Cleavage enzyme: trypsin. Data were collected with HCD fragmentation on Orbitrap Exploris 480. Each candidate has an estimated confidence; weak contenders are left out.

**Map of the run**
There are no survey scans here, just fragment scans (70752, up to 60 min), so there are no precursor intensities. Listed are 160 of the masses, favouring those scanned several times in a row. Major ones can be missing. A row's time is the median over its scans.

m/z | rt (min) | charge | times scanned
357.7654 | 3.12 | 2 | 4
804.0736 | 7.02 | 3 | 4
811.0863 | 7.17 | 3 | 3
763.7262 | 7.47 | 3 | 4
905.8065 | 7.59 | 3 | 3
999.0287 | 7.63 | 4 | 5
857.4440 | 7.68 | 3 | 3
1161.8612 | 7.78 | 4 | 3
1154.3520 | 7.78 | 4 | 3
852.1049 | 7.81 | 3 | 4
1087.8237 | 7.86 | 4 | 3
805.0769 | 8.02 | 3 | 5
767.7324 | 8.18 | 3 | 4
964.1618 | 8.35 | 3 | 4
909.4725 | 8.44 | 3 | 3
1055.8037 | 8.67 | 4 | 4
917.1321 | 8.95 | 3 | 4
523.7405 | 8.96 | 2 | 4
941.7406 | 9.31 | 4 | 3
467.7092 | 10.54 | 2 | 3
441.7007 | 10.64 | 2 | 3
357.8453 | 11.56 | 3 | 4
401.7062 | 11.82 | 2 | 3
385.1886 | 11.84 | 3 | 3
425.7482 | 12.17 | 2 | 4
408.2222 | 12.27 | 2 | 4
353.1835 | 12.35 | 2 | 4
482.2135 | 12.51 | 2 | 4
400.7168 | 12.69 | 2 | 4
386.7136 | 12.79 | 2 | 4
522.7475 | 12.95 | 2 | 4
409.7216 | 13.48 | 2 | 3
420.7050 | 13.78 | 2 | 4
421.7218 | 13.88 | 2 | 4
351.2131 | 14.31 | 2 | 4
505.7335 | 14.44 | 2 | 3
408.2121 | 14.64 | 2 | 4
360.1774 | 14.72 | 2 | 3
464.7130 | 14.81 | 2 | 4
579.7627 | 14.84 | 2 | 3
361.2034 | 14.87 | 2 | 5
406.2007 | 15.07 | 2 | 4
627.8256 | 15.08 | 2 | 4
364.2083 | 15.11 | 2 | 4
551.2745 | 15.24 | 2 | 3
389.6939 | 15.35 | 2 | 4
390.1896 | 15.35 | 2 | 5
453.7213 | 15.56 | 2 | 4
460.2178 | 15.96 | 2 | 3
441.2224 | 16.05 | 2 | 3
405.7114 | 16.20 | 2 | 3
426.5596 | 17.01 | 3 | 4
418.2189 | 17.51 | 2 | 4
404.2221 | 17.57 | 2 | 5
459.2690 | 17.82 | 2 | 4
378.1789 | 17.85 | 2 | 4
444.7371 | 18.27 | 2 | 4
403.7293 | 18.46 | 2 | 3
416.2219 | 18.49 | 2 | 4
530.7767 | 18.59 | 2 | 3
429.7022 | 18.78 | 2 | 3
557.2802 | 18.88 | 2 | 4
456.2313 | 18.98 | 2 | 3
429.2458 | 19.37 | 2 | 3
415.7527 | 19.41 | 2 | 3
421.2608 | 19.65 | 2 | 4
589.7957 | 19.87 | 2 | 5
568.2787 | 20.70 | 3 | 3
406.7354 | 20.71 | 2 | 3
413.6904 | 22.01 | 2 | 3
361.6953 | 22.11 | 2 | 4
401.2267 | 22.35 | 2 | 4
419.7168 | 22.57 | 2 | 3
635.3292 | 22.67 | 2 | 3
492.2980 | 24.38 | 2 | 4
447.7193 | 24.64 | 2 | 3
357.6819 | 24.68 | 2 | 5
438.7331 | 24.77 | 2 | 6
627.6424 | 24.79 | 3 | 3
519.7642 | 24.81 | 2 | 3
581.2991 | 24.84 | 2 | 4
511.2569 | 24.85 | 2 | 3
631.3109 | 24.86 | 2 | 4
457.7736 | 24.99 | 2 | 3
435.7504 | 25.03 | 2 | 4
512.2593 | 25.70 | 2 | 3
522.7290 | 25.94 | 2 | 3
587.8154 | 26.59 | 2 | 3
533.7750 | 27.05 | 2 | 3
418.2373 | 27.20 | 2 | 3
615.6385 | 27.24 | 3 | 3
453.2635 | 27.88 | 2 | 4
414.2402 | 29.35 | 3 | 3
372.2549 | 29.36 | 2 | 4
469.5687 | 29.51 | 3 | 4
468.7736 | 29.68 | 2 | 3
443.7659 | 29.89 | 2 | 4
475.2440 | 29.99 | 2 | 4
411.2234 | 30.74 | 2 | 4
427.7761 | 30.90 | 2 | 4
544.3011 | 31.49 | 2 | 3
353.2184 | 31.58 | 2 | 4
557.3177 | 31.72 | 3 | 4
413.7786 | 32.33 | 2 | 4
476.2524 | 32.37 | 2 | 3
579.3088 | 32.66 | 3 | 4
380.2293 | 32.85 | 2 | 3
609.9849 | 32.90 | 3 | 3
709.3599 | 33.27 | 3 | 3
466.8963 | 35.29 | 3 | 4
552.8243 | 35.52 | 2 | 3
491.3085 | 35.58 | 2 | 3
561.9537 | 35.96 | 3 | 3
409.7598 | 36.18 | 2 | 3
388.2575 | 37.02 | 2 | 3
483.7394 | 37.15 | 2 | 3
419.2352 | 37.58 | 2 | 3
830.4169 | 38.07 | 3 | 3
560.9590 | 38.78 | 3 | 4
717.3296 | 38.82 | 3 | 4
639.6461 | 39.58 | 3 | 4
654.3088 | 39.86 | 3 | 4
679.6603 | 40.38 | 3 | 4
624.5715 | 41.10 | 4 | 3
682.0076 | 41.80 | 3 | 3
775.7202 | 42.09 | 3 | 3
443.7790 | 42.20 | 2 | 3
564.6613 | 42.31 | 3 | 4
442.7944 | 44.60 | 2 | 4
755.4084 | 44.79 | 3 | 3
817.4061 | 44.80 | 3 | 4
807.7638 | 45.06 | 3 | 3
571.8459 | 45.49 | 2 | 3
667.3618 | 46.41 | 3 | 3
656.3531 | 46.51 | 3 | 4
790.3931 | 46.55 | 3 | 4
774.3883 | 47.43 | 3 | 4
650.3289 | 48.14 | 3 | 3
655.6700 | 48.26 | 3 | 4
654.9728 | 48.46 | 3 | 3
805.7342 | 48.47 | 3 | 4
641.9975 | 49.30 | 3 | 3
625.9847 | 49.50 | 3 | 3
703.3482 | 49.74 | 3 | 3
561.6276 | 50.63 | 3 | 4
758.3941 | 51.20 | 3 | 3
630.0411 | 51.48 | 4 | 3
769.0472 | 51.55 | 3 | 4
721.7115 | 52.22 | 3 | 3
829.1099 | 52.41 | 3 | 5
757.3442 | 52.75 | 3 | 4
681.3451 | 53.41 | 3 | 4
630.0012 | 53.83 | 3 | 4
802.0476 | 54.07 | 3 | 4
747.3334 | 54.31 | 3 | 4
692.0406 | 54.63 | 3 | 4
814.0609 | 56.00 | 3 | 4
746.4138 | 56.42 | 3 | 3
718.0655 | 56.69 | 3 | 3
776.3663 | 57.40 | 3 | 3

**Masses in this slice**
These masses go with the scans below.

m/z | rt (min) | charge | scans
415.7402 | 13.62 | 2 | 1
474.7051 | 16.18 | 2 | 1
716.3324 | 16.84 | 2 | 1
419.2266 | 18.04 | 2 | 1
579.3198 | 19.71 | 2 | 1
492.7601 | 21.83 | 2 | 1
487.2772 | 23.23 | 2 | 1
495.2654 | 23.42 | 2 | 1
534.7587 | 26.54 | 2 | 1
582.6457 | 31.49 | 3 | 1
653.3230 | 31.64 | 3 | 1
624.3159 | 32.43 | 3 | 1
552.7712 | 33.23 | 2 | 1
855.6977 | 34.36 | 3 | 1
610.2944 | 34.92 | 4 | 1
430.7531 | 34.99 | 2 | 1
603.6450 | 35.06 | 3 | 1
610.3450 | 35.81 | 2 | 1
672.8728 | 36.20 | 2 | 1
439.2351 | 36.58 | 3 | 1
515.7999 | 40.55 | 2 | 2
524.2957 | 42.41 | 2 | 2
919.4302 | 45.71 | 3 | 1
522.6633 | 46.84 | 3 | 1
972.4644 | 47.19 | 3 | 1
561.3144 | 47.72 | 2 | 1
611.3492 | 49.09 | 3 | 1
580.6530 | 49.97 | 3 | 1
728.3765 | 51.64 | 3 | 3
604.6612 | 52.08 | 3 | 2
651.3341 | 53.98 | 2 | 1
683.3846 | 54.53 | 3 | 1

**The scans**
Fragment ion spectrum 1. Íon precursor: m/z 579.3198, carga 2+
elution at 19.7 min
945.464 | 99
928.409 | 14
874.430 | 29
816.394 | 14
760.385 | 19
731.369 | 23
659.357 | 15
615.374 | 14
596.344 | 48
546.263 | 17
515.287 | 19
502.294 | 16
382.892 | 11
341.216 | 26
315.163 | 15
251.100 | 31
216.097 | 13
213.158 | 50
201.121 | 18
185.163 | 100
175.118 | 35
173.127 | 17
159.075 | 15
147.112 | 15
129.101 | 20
Annotation: 175.118 is y1 | 546.263 is y5 | 659.357 is y6 | 760.385 is y7 | 874.430 is y8 | 945.464 is y9 | 213.158 is b2 | 185.163 is a2 | 216.097 is int NT
Proposed peptides:
* LVANTINAGER	99%

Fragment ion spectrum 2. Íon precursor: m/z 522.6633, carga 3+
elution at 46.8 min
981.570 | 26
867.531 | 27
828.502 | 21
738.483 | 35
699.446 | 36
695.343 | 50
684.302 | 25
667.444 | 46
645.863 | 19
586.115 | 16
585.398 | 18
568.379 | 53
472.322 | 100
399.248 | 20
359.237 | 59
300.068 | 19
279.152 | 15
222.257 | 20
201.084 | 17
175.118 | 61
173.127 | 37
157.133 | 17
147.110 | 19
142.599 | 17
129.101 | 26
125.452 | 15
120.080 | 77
Annotation: 175.118 is y1 | 359.237 is y3 | 472.322 is y4 | 585.398 is y5 | 699.446 is y6 | 828.502 is y7 | 568.379 is b5 | 667.444 is b6 | 738.483 is b7 | 867.531 is b8 | 981.570 is b9 | 120.080 is b2-H2O 2+
Proposed peptides:
* KQIVVVAENLLALR	99%

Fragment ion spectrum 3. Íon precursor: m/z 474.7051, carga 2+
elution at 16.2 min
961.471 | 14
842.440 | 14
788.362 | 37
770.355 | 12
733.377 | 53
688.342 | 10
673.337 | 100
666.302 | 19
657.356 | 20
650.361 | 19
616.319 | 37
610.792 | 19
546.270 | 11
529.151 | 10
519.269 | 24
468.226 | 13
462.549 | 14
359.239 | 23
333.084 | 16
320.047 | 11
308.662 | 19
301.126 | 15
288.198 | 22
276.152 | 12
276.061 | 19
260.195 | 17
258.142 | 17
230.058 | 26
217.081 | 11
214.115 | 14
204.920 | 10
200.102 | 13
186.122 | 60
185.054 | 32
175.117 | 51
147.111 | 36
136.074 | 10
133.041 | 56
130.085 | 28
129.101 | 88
Annotation: 175.117 is y1 | 288.198 is y2 | 359.239 is y3 | 519.269 is y4 | 616.319 is y5 | 308.662 is y5 2+ | 673.337 is y6 | 788.362 is y7 | 276.061 is b2 | 333.084 is b3 | 770.355 is y7-H2O | 133.041 is a1
Proposed peptides:
* C[Carbamidomethyl]DGPC[Carbamidomethyl]ALR	99%

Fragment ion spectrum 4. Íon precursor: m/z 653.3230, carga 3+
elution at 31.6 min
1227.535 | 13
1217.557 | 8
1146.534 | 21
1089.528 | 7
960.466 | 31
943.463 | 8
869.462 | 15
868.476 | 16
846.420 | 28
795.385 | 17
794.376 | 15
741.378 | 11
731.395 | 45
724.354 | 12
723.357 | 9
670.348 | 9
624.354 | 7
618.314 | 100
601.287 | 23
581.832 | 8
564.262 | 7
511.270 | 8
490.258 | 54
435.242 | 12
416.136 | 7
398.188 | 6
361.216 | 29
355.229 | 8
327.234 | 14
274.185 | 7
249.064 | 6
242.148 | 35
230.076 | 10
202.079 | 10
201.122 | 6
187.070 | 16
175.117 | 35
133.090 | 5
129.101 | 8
Annotation: 175.117 is y1 | 274.185 is y2 | 361.216 is y3 | 490.258 is y4 | 618.314 is y5 | 731.395 is y6 | 846.420 is y7 | 960.466 is y8 | 1089.528 is y9 | 1146.534 is y10 | 1217.557 is y11 | 242.148 is b3 | 355.229 is b4 | 670.348 is b8 | 741.378 is b9 | 1227.535 is b14 | 601.287 is y5-NH3 | 724.354 is b9-NH3 | 795.385 is b10-NH3 | 327.234 is a4 | 187.070 is int GE | 202.079 is int NS | 230.076 is int ND | 416.136 is int GEND
Proposed peptides:
* AGLINSGGAAGENDLQESVR	99%
Another precursor seems to contribute: RPPENEAPPVPFLHAQR (3+), giving 511.270 is y4 | 624.354 is y5 | 794.376 is b7 | 868.476 is y7

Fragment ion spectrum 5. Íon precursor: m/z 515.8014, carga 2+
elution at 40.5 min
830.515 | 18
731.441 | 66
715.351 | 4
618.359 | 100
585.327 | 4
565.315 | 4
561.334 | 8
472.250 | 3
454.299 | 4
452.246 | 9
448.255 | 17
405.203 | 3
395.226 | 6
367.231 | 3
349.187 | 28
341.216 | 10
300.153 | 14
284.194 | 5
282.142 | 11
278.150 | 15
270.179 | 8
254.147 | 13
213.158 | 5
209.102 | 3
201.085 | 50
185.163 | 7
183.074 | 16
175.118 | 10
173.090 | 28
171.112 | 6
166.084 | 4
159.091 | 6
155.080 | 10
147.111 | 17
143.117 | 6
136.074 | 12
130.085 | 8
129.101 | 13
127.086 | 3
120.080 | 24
Annotation: 147.111 is y1 | 278.150 is y2 | 349.187 is y3 | 448.255 is y4 | 561.334 is y5 | 618.359 is y6 | 731.441 is y7 | 830.515 is y8 | 201.085 is b2 | 300.153 is b3 | 129.101 is y1-H2O | 130.085 is y1-NH3 | 183.074 is b2-H2O | 282.142 is b3-H2O | 395.226 is b4-H2O | 452.246 is b5-H2O | 173.090 is a2 | 143.117 is int AV-CO | 171.112 is int AV | 185.163 is int VL-CO | 213.158 is int VL | 270.179 is int VLG | 284.194 is int AVL | 341.216 is int AVLG
Proposed peptides:
* EAVLGLVAMK	99%

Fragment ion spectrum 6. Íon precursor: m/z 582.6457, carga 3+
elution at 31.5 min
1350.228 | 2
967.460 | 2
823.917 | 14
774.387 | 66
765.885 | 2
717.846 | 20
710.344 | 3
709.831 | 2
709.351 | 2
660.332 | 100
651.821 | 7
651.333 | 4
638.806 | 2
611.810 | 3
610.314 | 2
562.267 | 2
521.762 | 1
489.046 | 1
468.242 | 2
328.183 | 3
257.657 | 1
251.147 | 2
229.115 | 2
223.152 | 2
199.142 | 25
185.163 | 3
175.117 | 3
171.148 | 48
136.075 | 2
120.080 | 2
Annotation: 175.117 is y1 | 710.344 is y6 | 562.267 is y9 2+ | 611.810 is y10 2+ | 660.332 is y11 2+ | 717.846 is y12 2+ | 774.387 is y13 2+ | 823.917 is y14 2+ | 199.142 is b2 | 651.333 is y11-H2O 2+ | 651.821 is y11-NH3 2+ | 765.885 is y13-NH3 2+ | 171.148 is a2 | 229.115 is int LD | 328.183 is int VLD | 120.080 is imm(F)
Proposed peptides:
* VVLDPVRQEEFTASR	99%

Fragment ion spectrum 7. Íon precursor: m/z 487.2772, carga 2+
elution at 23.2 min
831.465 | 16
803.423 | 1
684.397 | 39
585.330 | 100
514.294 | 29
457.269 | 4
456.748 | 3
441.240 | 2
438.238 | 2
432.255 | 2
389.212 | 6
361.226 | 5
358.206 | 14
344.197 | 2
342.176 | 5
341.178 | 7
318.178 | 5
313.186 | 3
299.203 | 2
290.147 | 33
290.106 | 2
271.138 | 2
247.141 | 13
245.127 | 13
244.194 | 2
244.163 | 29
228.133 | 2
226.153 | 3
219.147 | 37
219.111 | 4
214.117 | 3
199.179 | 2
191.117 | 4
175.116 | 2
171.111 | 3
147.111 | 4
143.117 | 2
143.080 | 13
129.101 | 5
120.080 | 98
Annotation: 147.111 is y1 | 244.163 is y2 | 358.206 is y3 | 457.269 is y4 | 514.294 is y5 | 585.330 is y6 | 684.397 is y7 | 831.465 is y8 | 143.080 is b2 | 290.147 is b3 | 389.212 is b4 | 129.101 is y1-H2O | 226.153 is y2-H2O | 341.178 is y3-NH3 | 143.117 is int VA-CO | 171.111 is int VA | 191.117 is int AF-CO | 214.117 is int VN | 219.111 is int AF | 219.147 is int FV-CO | 228.133 is int VAG | 247.141 is int FV | 271.138 is int GVN | 318.178 is int AFV | 342.176 is int AGVN | 120.080 is imm(F)
Proposed peptides:
* AAFVAGVNPK	99%

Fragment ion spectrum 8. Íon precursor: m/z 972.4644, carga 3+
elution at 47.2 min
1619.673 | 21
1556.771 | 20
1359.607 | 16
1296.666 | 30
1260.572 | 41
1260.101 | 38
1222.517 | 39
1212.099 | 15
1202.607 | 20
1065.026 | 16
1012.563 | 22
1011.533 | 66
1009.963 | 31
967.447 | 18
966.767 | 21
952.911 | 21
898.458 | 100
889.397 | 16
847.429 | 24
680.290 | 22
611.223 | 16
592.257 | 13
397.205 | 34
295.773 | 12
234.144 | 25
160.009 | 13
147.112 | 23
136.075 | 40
Annotation: 147.112 is y1 | 234.144 is y2 | 397.205 is y3 | 889.397 is y7 | 1222.517 is y10 | 680.290 is y11 2+ | 1619.673 is y13 | 952.911 is y16 2+ | 898.458 is b8 | 1011.533 is b9 | 1296.666 is b12 | 1556.771 is b14 | 847.429 is b15 2+ | 1260.101 is b22 2+ | 966.767 is prec-NH3 3+ | 136.075 is imm(Y)
Proposed peptides:
* RLAAEELDLPTSPYHFADTFEDYSK	90%

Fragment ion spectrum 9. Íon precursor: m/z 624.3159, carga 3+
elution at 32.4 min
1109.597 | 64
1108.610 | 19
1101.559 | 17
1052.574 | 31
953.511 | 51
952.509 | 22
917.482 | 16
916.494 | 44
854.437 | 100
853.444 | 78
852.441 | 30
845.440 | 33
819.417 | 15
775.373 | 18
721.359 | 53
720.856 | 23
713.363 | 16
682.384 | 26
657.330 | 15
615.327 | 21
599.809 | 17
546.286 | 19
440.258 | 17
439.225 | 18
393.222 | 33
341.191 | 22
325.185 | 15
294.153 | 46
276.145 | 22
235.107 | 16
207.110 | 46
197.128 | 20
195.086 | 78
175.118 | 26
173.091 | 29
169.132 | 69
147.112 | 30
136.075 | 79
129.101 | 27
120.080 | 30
Annotation: 147.112 is y1 | 341.191 is y3 | 440.258 is y4 | 682.384 is y6 | 845.440 is y7 | 916.494 is y8 | 1101.559 is y10 | 599.809 is y11 2+ | 720.856 is y15 2+ | 546.286 is y17 3+ | 235.107 is b2 | 129.101 is y1-H2O | 207.110 is a2 | 294.153 is int VGH | 325.185 is int PVGA | 439.225 is int PVGAGG | 136.075 is imm(Y)
Proposed peptides:
* AYPVGAGGPGQAYELVGHK	90%

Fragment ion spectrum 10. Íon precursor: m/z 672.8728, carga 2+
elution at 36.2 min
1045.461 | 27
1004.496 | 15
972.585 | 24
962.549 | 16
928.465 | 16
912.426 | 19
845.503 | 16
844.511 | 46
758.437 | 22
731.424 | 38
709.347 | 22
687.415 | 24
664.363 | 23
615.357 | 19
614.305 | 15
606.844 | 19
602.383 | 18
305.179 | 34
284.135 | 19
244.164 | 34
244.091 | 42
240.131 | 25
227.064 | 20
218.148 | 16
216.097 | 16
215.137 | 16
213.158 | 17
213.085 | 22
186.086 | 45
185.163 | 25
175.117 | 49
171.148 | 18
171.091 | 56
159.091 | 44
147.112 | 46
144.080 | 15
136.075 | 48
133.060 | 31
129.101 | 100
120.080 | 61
Annotation: 147.112 is y1 | 218.148 is y2 | 305.179 is y3 | 602.383 is y6 | 731.424 is y7 | 844.511 is y8 | 615.357 is y11 2+ | 244.091 is b2 | 614.305 is b5 | 129.101 is y1-H2O | 606.844 is y11-NH3 2+ | 227.064 is b2-NH3 | 216.097 is a2
Proposed peptides:
* DQEKLEALLSAK	99%

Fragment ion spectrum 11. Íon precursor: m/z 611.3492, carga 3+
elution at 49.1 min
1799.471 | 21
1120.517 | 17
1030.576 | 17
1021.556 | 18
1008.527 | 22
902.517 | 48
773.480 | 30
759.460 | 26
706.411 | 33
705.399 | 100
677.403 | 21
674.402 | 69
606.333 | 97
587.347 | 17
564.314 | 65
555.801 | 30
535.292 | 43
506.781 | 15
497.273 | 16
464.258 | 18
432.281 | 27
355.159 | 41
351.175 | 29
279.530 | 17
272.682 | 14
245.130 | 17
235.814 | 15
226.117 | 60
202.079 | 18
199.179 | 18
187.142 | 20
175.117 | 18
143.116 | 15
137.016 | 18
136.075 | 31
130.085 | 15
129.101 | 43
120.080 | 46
Annotation: 432.281 is y4 | 674.402 is y6 | 773.480 is y7 | 902.517 is y8 | 1030.576 is y9 | 564.314 is y10 2+ | 351.175 is b3 | 464.258 is b4 | 535.292 is b5 | 606.333 is b6 | 705.399 is b7 | 129.101 is y1-H2O | 130.085 is y1-NH3 | 506.781 is y9-H2O 2+ | 555.801 is y10-NH3 2+ | 677.403 is a7 | 226.117 is int PQ | 355.159 is int PQE
Proposed peptides:
* NVHIAAVPQEVLETLAK	99%

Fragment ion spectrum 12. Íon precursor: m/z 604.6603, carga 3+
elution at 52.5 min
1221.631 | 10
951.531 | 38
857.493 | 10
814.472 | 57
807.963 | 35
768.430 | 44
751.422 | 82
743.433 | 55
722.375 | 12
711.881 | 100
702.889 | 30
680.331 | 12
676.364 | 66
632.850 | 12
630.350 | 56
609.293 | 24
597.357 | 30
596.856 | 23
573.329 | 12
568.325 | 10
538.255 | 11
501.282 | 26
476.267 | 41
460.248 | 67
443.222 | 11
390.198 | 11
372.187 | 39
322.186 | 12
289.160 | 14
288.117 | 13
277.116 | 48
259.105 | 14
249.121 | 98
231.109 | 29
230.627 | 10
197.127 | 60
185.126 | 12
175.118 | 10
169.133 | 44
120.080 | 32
Annotation: 460.248 is y4 | 230.627 is y4 2+ | 573.329 is y5 | 630.350 is y6 | 743.433 is y7 | 814.472 is y8 | 951.531 is y9 | 476.267 is y9 2+ | 568.325 is y11 2+ | 632.850 is y12 2+ | 676.364 is y13 2+ | 711.881 is y14 2+ | 768.430 is y15 2+ | 277.116 is b2 | 390.198 is b3 | 259.105 is b2-H2O | 372.187 is b3-H2O | 443.222 is b4-H2O | 1221.631 is b12-H2O | 249.121 is a2 | 185.126 is int LA | 288.117 is int ASE | 322.186 is int ALH | 120.080 is imm(F)
Proposed peptides:
* EFLASEALHALGIPSSR[Methyl]	70%
* none of these	30%

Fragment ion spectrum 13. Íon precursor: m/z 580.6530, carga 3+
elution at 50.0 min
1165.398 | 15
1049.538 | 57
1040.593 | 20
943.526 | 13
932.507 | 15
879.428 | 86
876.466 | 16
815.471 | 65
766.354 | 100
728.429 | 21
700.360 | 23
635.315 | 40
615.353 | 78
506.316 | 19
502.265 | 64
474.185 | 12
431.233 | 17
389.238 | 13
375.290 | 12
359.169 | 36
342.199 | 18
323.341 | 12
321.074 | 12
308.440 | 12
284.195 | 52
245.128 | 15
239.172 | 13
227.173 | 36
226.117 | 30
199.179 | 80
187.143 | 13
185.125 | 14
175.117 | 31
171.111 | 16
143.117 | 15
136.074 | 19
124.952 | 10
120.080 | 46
Annotation: 175.117 is y1 | 431.233 is y3 | 502.265 is y4 | 615.353 is y5 | 728.429 is y6 | 815.471 is y7 | 943.526 is y8 | 227.173 is b2 | 342.199 is b3 | 700.360 is b6 | 199.179 is a2 | 185.125 is int LA | 226.117 is int PQ | 245.128 is int PF | 359.169 is int PFN | 120.080 is imm(F)
Proposed peptides:
* ILDPFNPQSILAQQR	99%

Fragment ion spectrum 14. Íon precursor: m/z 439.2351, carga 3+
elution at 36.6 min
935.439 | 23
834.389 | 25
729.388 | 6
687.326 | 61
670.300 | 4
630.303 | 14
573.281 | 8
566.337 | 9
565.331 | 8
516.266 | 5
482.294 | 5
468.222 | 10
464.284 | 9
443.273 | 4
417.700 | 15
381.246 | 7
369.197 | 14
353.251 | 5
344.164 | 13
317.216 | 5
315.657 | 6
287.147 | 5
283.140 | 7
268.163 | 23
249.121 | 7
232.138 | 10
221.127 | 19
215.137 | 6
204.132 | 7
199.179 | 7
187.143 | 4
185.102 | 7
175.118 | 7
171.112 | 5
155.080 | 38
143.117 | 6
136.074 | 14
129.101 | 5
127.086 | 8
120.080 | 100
Annotation: 175.118 is y1 | 232.138 is y2 | 369.197 is y3 | 185.102 is y3 2+ | 516.266 is y4 | 573.281 is y5 | 287.147 is y5 2+ | 630.303 is y6 | 315.657 is y6 2+ | 687.326 is y7 | 344.164 is y7 2+ | 834.389 is y8 | 417.700 is y8 2+ | 935.439 is y9 | 468.222 is y9 2+ | 155.080 is b2 | 268.163 is b3 | 381.246 is b4 | 482.294 is b5 | 670.300 is y7-NH3 | 464.284 is b5-H2O | 127.086 is a2 | 353.251 is a4 | 143.117 is int GL-CO | 171.112 is int GL | 187.143 is int IT-CO | 215.137 is int IT | 221.127 is int TF-CO | 249.121 is int TF | 120.080 is imm(F)
Proposed peptides:
* PGLITFGGGFHGR	99%

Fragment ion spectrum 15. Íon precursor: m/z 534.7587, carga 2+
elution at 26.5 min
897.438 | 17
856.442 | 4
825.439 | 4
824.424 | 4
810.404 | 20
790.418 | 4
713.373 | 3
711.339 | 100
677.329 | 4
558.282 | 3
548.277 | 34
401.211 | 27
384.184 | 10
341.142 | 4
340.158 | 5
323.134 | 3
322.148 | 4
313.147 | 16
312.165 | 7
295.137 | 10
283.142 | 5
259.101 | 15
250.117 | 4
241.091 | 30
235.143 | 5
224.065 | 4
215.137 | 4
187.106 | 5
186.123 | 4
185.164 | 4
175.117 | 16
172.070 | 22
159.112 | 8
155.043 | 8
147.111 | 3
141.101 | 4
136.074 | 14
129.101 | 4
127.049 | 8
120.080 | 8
Annotation: 175.117 is y1 | 401.211 is y3 | 548.277 is y4 | 711.339 is y5 | 810.404 is y6 | 897.438 is y7 | 172.070 is b2 | 259.101 is b3 | 384.184 is y3-NH3 | 155.043 is b2-NH3 | 241.091 is b3-H2O | 340.158 is b4-H2O | 341.142 is b4-NH3 | 159.112 is int SV-CO | 187.106 is int SV | 120.080 is imm(F) | 136.074 is imm(Y)
Proposed peptides:
* GNSVYFPER	99%

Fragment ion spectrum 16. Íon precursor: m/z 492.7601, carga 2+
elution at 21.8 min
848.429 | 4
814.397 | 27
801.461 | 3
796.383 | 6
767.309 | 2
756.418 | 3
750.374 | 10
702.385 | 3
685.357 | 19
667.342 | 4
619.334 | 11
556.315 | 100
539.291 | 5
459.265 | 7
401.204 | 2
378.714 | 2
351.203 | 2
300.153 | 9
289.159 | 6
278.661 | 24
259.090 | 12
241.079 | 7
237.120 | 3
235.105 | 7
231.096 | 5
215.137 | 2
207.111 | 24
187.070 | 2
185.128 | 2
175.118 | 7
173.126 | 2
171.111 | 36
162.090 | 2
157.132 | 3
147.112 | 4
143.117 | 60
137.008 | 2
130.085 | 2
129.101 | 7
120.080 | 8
Annotation: none
Proposed peptides: no confident match

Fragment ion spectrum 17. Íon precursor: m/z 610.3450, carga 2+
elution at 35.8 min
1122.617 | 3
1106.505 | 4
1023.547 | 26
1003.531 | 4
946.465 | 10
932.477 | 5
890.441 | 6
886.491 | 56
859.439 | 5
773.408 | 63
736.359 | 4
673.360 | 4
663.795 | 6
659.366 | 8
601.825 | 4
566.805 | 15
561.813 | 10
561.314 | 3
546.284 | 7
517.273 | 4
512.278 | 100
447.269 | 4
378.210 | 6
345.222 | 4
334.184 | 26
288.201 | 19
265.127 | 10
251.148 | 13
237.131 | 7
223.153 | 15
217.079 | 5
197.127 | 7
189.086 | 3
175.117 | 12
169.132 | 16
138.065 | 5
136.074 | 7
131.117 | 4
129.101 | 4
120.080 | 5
Annotation: 175.117 is y1 | 288.201 is y2 | 546.284 is y4 | 659.366 is y5 | 773.408 is y6 | 886.491 is y7 | 1023.547 is y8 | 512.278 is y8 2+ | 1122.617 is y9 | 561.813 is y9 2+ | 197.127 is b2 | 334.184 is b3 | 447.269 is b4 | 561.314 is b5 | 932.477 is b8 | 169.132 is a2 | 601.825 is prec-NH3 2+ | 223.153 is int HI-CO | 237.131 is int VH | 251.148 is int HI
Proposed peptides:
* PVHINIEEIR	99%

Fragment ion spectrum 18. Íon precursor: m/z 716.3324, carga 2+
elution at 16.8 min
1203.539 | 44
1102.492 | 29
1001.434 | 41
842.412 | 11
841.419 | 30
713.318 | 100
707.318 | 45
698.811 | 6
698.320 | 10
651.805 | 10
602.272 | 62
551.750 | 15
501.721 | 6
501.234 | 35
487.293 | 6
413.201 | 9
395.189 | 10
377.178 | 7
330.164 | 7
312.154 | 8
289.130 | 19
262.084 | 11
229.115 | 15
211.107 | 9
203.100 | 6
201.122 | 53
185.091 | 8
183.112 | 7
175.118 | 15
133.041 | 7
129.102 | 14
Annotation: 175.118 is y1 | 501.234 is y3 | 713.318 is y5 | 841.419 is y6 | 1001.434 is y7 | 1102.492 is y8 | 551.750 is y8 2+ | 1203.539 is y9 | 602.272 is y9 2+ | 651.805 is y10 2+ | 229.115 is b2 | 330.164 is b3 | 211.107 is b2-H2O | 312.154 is b3-H2O | 413.201 is b4-H2O | 201.122 is a2 | 707.318 is prec-H2O 2+ | 185.091 is int TT-H2O | 203.100 is int TT | 262.084 is int TC[Carbamidomethyl] | 289.130 is int C[Carbamidomethyl]K | 133.041 is imm(C(cam))
Proposed peptides:
* EVTTC[Carbamidomethyl]KPDYYR	99%

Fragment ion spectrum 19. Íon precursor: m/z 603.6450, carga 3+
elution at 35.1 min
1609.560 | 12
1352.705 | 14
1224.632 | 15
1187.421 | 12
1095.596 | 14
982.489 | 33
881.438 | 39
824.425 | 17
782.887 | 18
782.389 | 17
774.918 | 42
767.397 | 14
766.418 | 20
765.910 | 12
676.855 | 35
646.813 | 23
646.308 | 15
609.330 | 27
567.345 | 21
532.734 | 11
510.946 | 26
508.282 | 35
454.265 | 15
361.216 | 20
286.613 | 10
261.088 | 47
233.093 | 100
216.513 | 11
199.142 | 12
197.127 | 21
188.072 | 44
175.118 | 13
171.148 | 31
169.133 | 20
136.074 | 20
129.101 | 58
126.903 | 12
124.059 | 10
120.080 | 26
Annotation: 175.118 is y1 | 361.216 is y3 | 508.282 is y4 | 609.330 is y5 | 767.397 is y7 | 824.425 is y8 | 881.438 is y9 | 982.489 is y10 | 1352.705 is y13 | 676.855 is y13 2+ | 774.918 is y15 2+ | 261.088 is b2 | 765.910 is y15-H2O 2+ | 233.093 is a2 | 169.133 is int PV-CO | 197.127 is int PV | 454.265 is int EPVK | 567.345 is int PVKEL | 120.080 is imm(F) | 766.418 is y15-H2O 2+ isotope
Proposed peptides:
* MEPVKELTGGGTTFSVR	99%

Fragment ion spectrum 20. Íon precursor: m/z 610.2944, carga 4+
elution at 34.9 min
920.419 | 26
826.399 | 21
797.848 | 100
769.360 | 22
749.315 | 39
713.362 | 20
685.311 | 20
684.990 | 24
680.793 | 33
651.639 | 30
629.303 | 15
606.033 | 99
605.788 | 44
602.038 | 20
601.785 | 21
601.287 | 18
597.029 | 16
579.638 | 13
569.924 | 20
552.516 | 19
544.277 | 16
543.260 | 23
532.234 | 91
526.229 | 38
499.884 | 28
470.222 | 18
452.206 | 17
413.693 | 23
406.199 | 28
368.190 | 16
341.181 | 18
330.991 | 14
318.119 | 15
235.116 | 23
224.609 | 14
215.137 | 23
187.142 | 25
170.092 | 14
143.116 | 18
Annotation: 406.199 is y4 | 543.260 is y5 | 769.360 is y7 | 413.693 is y8 2+ | 680.793 is y13 2+ | 749.315 is y14 2+ | 499.884 is y14 3+ | 797.848 is y15 2+ | 532.234 is y15 3+ | 569.924 is y16 3+ | 684.990 is y19 3+ | 526.229 is y5-NH3 | 368.190 is b4-H2O | 470.222 is b5-NH3 | 713.362 is b7-H2O | 826.399 is b16-H2O 2+ | 605.788 is prec-H2O 4+ | 606.033 is prec-NH3 4+ | 187.142 is int LT-CO | 215.137 is int LT | 235.116 is int PH
Proposed peptides:
* QSGLTLMLPHGYEGQGPEHSSGR	90%

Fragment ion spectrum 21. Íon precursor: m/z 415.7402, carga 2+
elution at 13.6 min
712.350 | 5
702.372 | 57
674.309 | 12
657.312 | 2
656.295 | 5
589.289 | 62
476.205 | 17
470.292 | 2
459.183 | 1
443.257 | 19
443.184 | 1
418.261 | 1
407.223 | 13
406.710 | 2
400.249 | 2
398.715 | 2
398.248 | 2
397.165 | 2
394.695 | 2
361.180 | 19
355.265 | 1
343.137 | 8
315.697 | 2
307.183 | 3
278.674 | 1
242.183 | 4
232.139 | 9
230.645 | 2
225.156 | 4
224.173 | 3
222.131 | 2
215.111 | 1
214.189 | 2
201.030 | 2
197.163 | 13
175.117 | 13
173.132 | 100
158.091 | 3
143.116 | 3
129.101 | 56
Annotation: 175.117 is y1 | 232.139 is y2 | 361.180 is y3 | 476.205 is y4 | 589.289 is y5 | 702.372 is y6 | 242.183 is b2 | 355.265 is b3 | 470.292 is b4 | 158.091 is y1-NH3 | 215.111 is y2-NH3 | 459.183 is y4-NH3 | 224.173 is b2-H2O | 225.156 is b2-NH3 | 214.189 is a2 | 407.223 is prec-NH3 2+
Proposed peptides:
* KLLDEGR	99%

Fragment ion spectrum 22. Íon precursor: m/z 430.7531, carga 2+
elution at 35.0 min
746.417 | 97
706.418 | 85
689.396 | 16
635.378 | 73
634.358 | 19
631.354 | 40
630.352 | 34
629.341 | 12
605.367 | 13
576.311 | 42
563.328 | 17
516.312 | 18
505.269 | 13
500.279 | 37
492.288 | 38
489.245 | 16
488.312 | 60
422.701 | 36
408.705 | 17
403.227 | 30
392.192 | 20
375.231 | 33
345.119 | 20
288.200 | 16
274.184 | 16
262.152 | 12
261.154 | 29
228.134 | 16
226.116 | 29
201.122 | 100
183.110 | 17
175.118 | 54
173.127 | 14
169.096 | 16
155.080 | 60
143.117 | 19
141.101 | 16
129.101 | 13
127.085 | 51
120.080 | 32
Annotation: 175.118 is y1 | 262.152 is y2 | 375.231 is y3 | 488.312 is y4 | 635.378 is y5 | 706.418 is y6 | 155.080 is b2 | 226.116 is b3 | 689.396 is y6-NH3 | 127.085 is a2 | 120.080 is imm(F)
Proposed peptides:
* GPAFLLSR	99%

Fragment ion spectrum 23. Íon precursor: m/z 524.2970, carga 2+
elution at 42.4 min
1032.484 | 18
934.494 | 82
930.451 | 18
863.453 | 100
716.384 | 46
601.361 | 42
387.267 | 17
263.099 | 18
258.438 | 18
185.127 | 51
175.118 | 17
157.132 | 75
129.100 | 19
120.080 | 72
Annotation: 175.118 is y1 | 387.267 is y3 | 601.361 is y5 | 716.384 is y6 | 863.453 is y7 | 934.494 is y8 | 185.127 is b2 | 157.132 is a2 | 263.099 is int FD | 120.080 is imm(F)
Proposed peptides:
* IAFDVDVIR	99%

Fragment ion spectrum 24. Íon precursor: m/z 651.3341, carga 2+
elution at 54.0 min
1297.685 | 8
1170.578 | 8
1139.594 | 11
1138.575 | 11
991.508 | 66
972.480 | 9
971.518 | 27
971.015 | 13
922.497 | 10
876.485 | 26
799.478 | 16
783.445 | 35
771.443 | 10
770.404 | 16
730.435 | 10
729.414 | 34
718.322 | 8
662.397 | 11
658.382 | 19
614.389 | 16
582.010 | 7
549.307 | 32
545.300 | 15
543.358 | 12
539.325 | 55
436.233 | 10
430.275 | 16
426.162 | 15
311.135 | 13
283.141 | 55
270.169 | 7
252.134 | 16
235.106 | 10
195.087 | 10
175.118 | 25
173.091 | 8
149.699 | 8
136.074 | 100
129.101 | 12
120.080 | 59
Annotation: 175.118 is y1 | 430.275 is y4 | 543.358 is y5 | 614.389 is y6 | 729.414 is y7 | 876.485 is y8 | 991.508 is y9 | 1138.575 is y10 | 311.135 is b2 | 426.162 is b3 | 283.141 is a2 | 120.080 is imm(F) | 136.074 is imm(Y)
Proposed peptides:
* YFDFDALAALR	90%

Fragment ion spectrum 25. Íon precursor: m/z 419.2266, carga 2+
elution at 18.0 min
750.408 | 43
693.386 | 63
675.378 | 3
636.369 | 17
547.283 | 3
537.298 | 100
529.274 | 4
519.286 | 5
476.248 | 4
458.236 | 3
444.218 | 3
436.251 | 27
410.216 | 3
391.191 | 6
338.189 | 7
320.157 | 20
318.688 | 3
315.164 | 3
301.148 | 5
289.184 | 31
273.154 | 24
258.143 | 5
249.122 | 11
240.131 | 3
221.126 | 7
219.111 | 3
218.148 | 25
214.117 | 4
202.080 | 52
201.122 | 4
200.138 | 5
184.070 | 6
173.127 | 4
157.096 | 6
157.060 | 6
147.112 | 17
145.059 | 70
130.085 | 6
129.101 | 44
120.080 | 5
Annotation: 147.112 is y1 | 218.148 is y2 | 289.184 is y3 | 436.251 is y4 | 537.298 is y5 | 636.369 is y6 | 318.688 is y6 2+ | 693.386 is y7 | 750.408 is y8 | 145.059 is b2 | 202.080 is b3 | 301.148 is b4 | 129.101 is y1-H2O | 130.085 is y1-NH3 | 200.138 is y2-H2O | 201.122 is y2-NH3 | 519.286 is y5-H2O | 675.378 is y7-H2O | 338.189 is y7-H2O 2+ | 184.070 is b3-H2O | 273.154 is a4 | 410.216 is prec-H2O 2+ | 157.096 is int GV | 214.117 is int GGV | 219.111 is int FA | 221.126 is int TF-CO | 240.131 is int GVT-H2O | 249.122 is int TF | 258.143 is int GVT | 315.164 is int GGVT | 320.157 is int TFA | 391.191 is int TFAA | 120.080 is imm(F)
Proposed peptides:
* SGGVTFAAK	99%

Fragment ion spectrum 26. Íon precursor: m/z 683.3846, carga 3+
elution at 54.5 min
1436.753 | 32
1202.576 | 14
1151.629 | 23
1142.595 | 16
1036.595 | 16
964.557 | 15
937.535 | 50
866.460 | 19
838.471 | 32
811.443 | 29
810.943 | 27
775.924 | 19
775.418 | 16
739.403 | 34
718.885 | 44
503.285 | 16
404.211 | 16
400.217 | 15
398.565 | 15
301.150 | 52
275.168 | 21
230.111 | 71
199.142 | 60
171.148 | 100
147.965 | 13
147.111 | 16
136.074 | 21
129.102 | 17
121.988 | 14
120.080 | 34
Annotation: 147.111 is y1 | 275.168 is y3 | 404.211 is y4 | 503.285 is y5 | 739.403 is y7 | 838.471 is y8 | 937.535 is y9 | 1036.595 is y10 | 1151.629 is y11 | 1436.753 is y14 | 718.885 is y14 2+ | 775.418 is y15 2+ | 810.943 is y16 2+ | 199.142 is b2 | 129.102 is y1-H2O | 866.460 is y17-NH3 2+ | 171.148 is a2 | 230.111 is int TQ | 301.150 is int TQA | 400.217 is int VTQA | 775.924 is y15 2+ isotope | 811.443 is y16 2+ isotope
Proposed peptides:
* VVTQALADVDVVVHVVEAGK	99%

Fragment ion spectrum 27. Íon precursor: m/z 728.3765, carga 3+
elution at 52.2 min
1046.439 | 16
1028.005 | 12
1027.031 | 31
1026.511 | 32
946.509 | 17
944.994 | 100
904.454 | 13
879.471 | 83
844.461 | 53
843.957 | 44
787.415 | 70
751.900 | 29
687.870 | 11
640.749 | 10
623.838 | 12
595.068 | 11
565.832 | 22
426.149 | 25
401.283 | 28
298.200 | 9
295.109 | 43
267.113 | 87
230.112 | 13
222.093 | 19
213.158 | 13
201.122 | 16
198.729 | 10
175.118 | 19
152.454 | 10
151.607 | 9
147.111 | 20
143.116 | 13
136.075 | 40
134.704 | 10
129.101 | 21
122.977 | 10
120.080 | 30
Annotation: 175.118 is y1 | 401.283 is y3 | 565.832 is y9 2+ | 687.870 is y11 2+ | 751.900 is y12 2+ | 787.415 is y13 2+ | 843.957 is y14 2+ | 879.471 is y15 2+ | 944.994 is y16 2+ | 1026.511 is y17 2+ | 295.109 is b2 | 426.149 is b3 | 267.113 is a2 | 120.080 is imm(F) | 136.075 is imm(Y) | 844.461 is y14 2+ isotope
Proposed peptides:
* MYMALAQEDRFPITDILR	90%

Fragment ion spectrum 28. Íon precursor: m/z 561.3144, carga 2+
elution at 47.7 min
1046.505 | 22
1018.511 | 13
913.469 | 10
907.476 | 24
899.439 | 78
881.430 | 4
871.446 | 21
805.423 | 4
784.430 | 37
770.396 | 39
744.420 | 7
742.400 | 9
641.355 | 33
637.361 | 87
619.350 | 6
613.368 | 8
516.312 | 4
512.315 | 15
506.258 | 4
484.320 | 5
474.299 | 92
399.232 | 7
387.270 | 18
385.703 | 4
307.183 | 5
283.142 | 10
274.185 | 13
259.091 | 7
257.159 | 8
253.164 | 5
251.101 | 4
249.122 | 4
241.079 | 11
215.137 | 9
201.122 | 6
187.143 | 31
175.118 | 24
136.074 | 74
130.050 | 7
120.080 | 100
Annotation: 175.118 is y1 | 274.185 is y2 | 516.312 is y4 | 744.420 is y6 | 907.476 is y7 | 215.137 is b2 | 257.159 is y2-NH3 | 187.143 is a2 | 136.074 is imm(Y)
Proposed peptides:
* TLYDLLEVR	98%
Another precursor seems to contribute: LRELEEEFYSLVR (3+), giving 387.270 is y3 | 399.232 is b3 | 474.299 is y4 | 512.315 is b4 | 637.361 is y5 | 641.355 is b5 | 770.396 is b6 | 784.430 is y6 | 899.439 is b7 | 913.469 is y7 | 1046.505 is b8

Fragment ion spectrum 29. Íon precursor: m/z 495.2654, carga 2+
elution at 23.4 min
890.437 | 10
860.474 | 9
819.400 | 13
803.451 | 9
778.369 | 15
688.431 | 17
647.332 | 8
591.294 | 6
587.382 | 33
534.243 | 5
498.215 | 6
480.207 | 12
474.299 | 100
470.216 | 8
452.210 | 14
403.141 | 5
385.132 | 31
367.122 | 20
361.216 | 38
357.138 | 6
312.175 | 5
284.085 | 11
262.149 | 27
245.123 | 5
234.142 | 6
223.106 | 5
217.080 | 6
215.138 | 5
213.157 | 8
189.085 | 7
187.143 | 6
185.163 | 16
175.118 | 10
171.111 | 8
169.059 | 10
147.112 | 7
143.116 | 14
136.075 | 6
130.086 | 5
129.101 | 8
Annotation: 175.118 is y1 | 262.149 is y2 | 361.216 is y3 | 474.299 is y4 | 587.382 is y5 | 688.431 is y6 | 803.451 is y7 | 860.474 is y8 | 403.141 is b4 | 245.123 is y2-NH3 | 169.059 is b2-H2O | 284.085 is b3-H2O | 385.132 is b4-H2O | 498.215 is b5-H2O | 185.163 is int LV-CO | 187.143 is int TI-CO | 189.085 is int DT-CO | 213.157 is int LV | 215.138 is int TI | 217.080 is int DT
Proposed peptides:
* EGDTILVSR	99%

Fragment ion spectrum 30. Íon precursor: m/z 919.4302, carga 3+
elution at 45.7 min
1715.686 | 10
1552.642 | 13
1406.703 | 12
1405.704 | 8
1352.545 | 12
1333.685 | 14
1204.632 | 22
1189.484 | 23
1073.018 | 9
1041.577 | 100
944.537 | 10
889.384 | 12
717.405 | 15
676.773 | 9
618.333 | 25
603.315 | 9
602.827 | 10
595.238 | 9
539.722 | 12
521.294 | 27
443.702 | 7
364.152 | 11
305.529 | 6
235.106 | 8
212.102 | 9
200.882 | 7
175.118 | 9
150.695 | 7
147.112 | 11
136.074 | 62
Annotation: 175.118 is y1 | 618.333 is y5 | 717.405 is y6 | 944.537 is y8 | 1041.577 is y9 | 521.294 is y9 2+ | 1204.632 is y10 | 602.827 is y10 2+ | 1333.685 is y11 | 889.384 is b7 | 1189.484 is b10 | 595.238 is b10 2+ | 1352.545 is b11 | 676.773 is b11 2+ | 1552.642 is b13 | 1715.686 is b14 | 212.102 is int PN | 235.106 is int YA | 136.074 is imm(Y)
Proposed peptides:
* FQHDPTYDGQYAEYPNLVC[Carbamidomethyl]LAVR	90%

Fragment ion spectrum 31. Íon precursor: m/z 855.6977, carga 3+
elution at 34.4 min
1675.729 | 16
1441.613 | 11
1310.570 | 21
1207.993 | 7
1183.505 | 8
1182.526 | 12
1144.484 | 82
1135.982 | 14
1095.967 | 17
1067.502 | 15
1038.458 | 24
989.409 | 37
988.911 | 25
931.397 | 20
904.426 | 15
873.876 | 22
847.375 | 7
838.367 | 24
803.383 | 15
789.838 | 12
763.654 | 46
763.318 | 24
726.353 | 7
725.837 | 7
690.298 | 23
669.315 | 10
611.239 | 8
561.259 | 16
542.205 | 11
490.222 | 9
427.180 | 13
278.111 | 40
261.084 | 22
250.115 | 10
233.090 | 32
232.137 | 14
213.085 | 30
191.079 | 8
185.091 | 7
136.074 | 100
Annotation: none
Proposed peptides: unidentified

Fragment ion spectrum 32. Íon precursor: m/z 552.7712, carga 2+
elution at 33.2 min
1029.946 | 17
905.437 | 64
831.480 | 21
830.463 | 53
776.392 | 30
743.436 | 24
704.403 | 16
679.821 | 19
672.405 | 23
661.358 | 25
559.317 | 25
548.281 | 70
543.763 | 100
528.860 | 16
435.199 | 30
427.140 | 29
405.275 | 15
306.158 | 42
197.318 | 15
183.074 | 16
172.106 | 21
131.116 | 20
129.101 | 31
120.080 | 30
Annotation: 306.158 is y2 | 435.199 is y3 | 548.281 is y4 | 661.358 is y5 | 776.392 is y6 | 905.437 is y7 | 183.074 is b2-NH3 | 427.140 is b4-NH3 | 172.106 is a2 | 543.763 is prec-H2O 2+
Proposed peptides:
* QAEDILEMR	99%

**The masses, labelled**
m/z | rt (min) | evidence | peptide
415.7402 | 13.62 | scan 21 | KLLDEGR
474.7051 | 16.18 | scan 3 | C[Carbamidomethyl]DGPC[Carbamidomethyl]ALR
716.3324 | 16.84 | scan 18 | EVTTC[Carbamidomethyl]KPDYYR
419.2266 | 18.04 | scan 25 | SGGVTFAAK
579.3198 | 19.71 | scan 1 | LVANTINAGER
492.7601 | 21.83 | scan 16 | no label
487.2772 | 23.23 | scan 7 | AAFVAGVNPK
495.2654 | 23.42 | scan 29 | EGDTILVSR
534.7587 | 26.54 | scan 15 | GNSVYFPER
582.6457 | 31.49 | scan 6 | VVLDPVRQEEFTASR
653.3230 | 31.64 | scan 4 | AGLINSGGAAGENDLQESVR
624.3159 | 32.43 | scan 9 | AYPVGAGGPGQAYELVGHK
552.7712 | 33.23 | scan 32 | QAEDILEMR
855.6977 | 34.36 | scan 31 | no label
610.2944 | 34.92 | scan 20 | QSGLTLMLPHGYEGQGPEHSSGR
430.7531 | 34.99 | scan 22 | GPAFLLSR
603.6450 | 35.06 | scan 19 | MEPVKELTGGGTTFSVR
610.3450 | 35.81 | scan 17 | PVHINIEEIR
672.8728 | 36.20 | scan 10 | DQEKLEALLSAK
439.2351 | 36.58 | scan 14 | PGLITFGGGFHGR
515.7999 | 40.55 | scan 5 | EAVLGLVAMK
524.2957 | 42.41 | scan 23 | IAFDVDVIR
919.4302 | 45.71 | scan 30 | FQHDPTYDGQYAEYPNLVC[Carbamidomethyl]LAVR
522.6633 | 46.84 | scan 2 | KQIVVVAENLLALR
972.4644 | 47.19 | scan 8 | RLAAEELDLPTSPYHFADTFEDYSK
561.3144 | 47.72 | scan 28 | TLYDLLEVR
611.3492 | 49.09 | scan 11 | NVHIAAVPQEVLETLAK
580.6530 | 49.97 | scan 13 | ILDPFNPQSILAQQR
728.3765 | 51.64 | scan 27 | MYMALAQEDRFPITDILR
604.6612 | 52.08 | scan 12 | EFLASEALHALGIPSSR[Methyl] (uncertain)
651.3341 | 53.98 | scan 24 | YFDFDALAALR
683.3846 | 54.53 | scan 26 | VVTQALADVDVVVHVVEAGK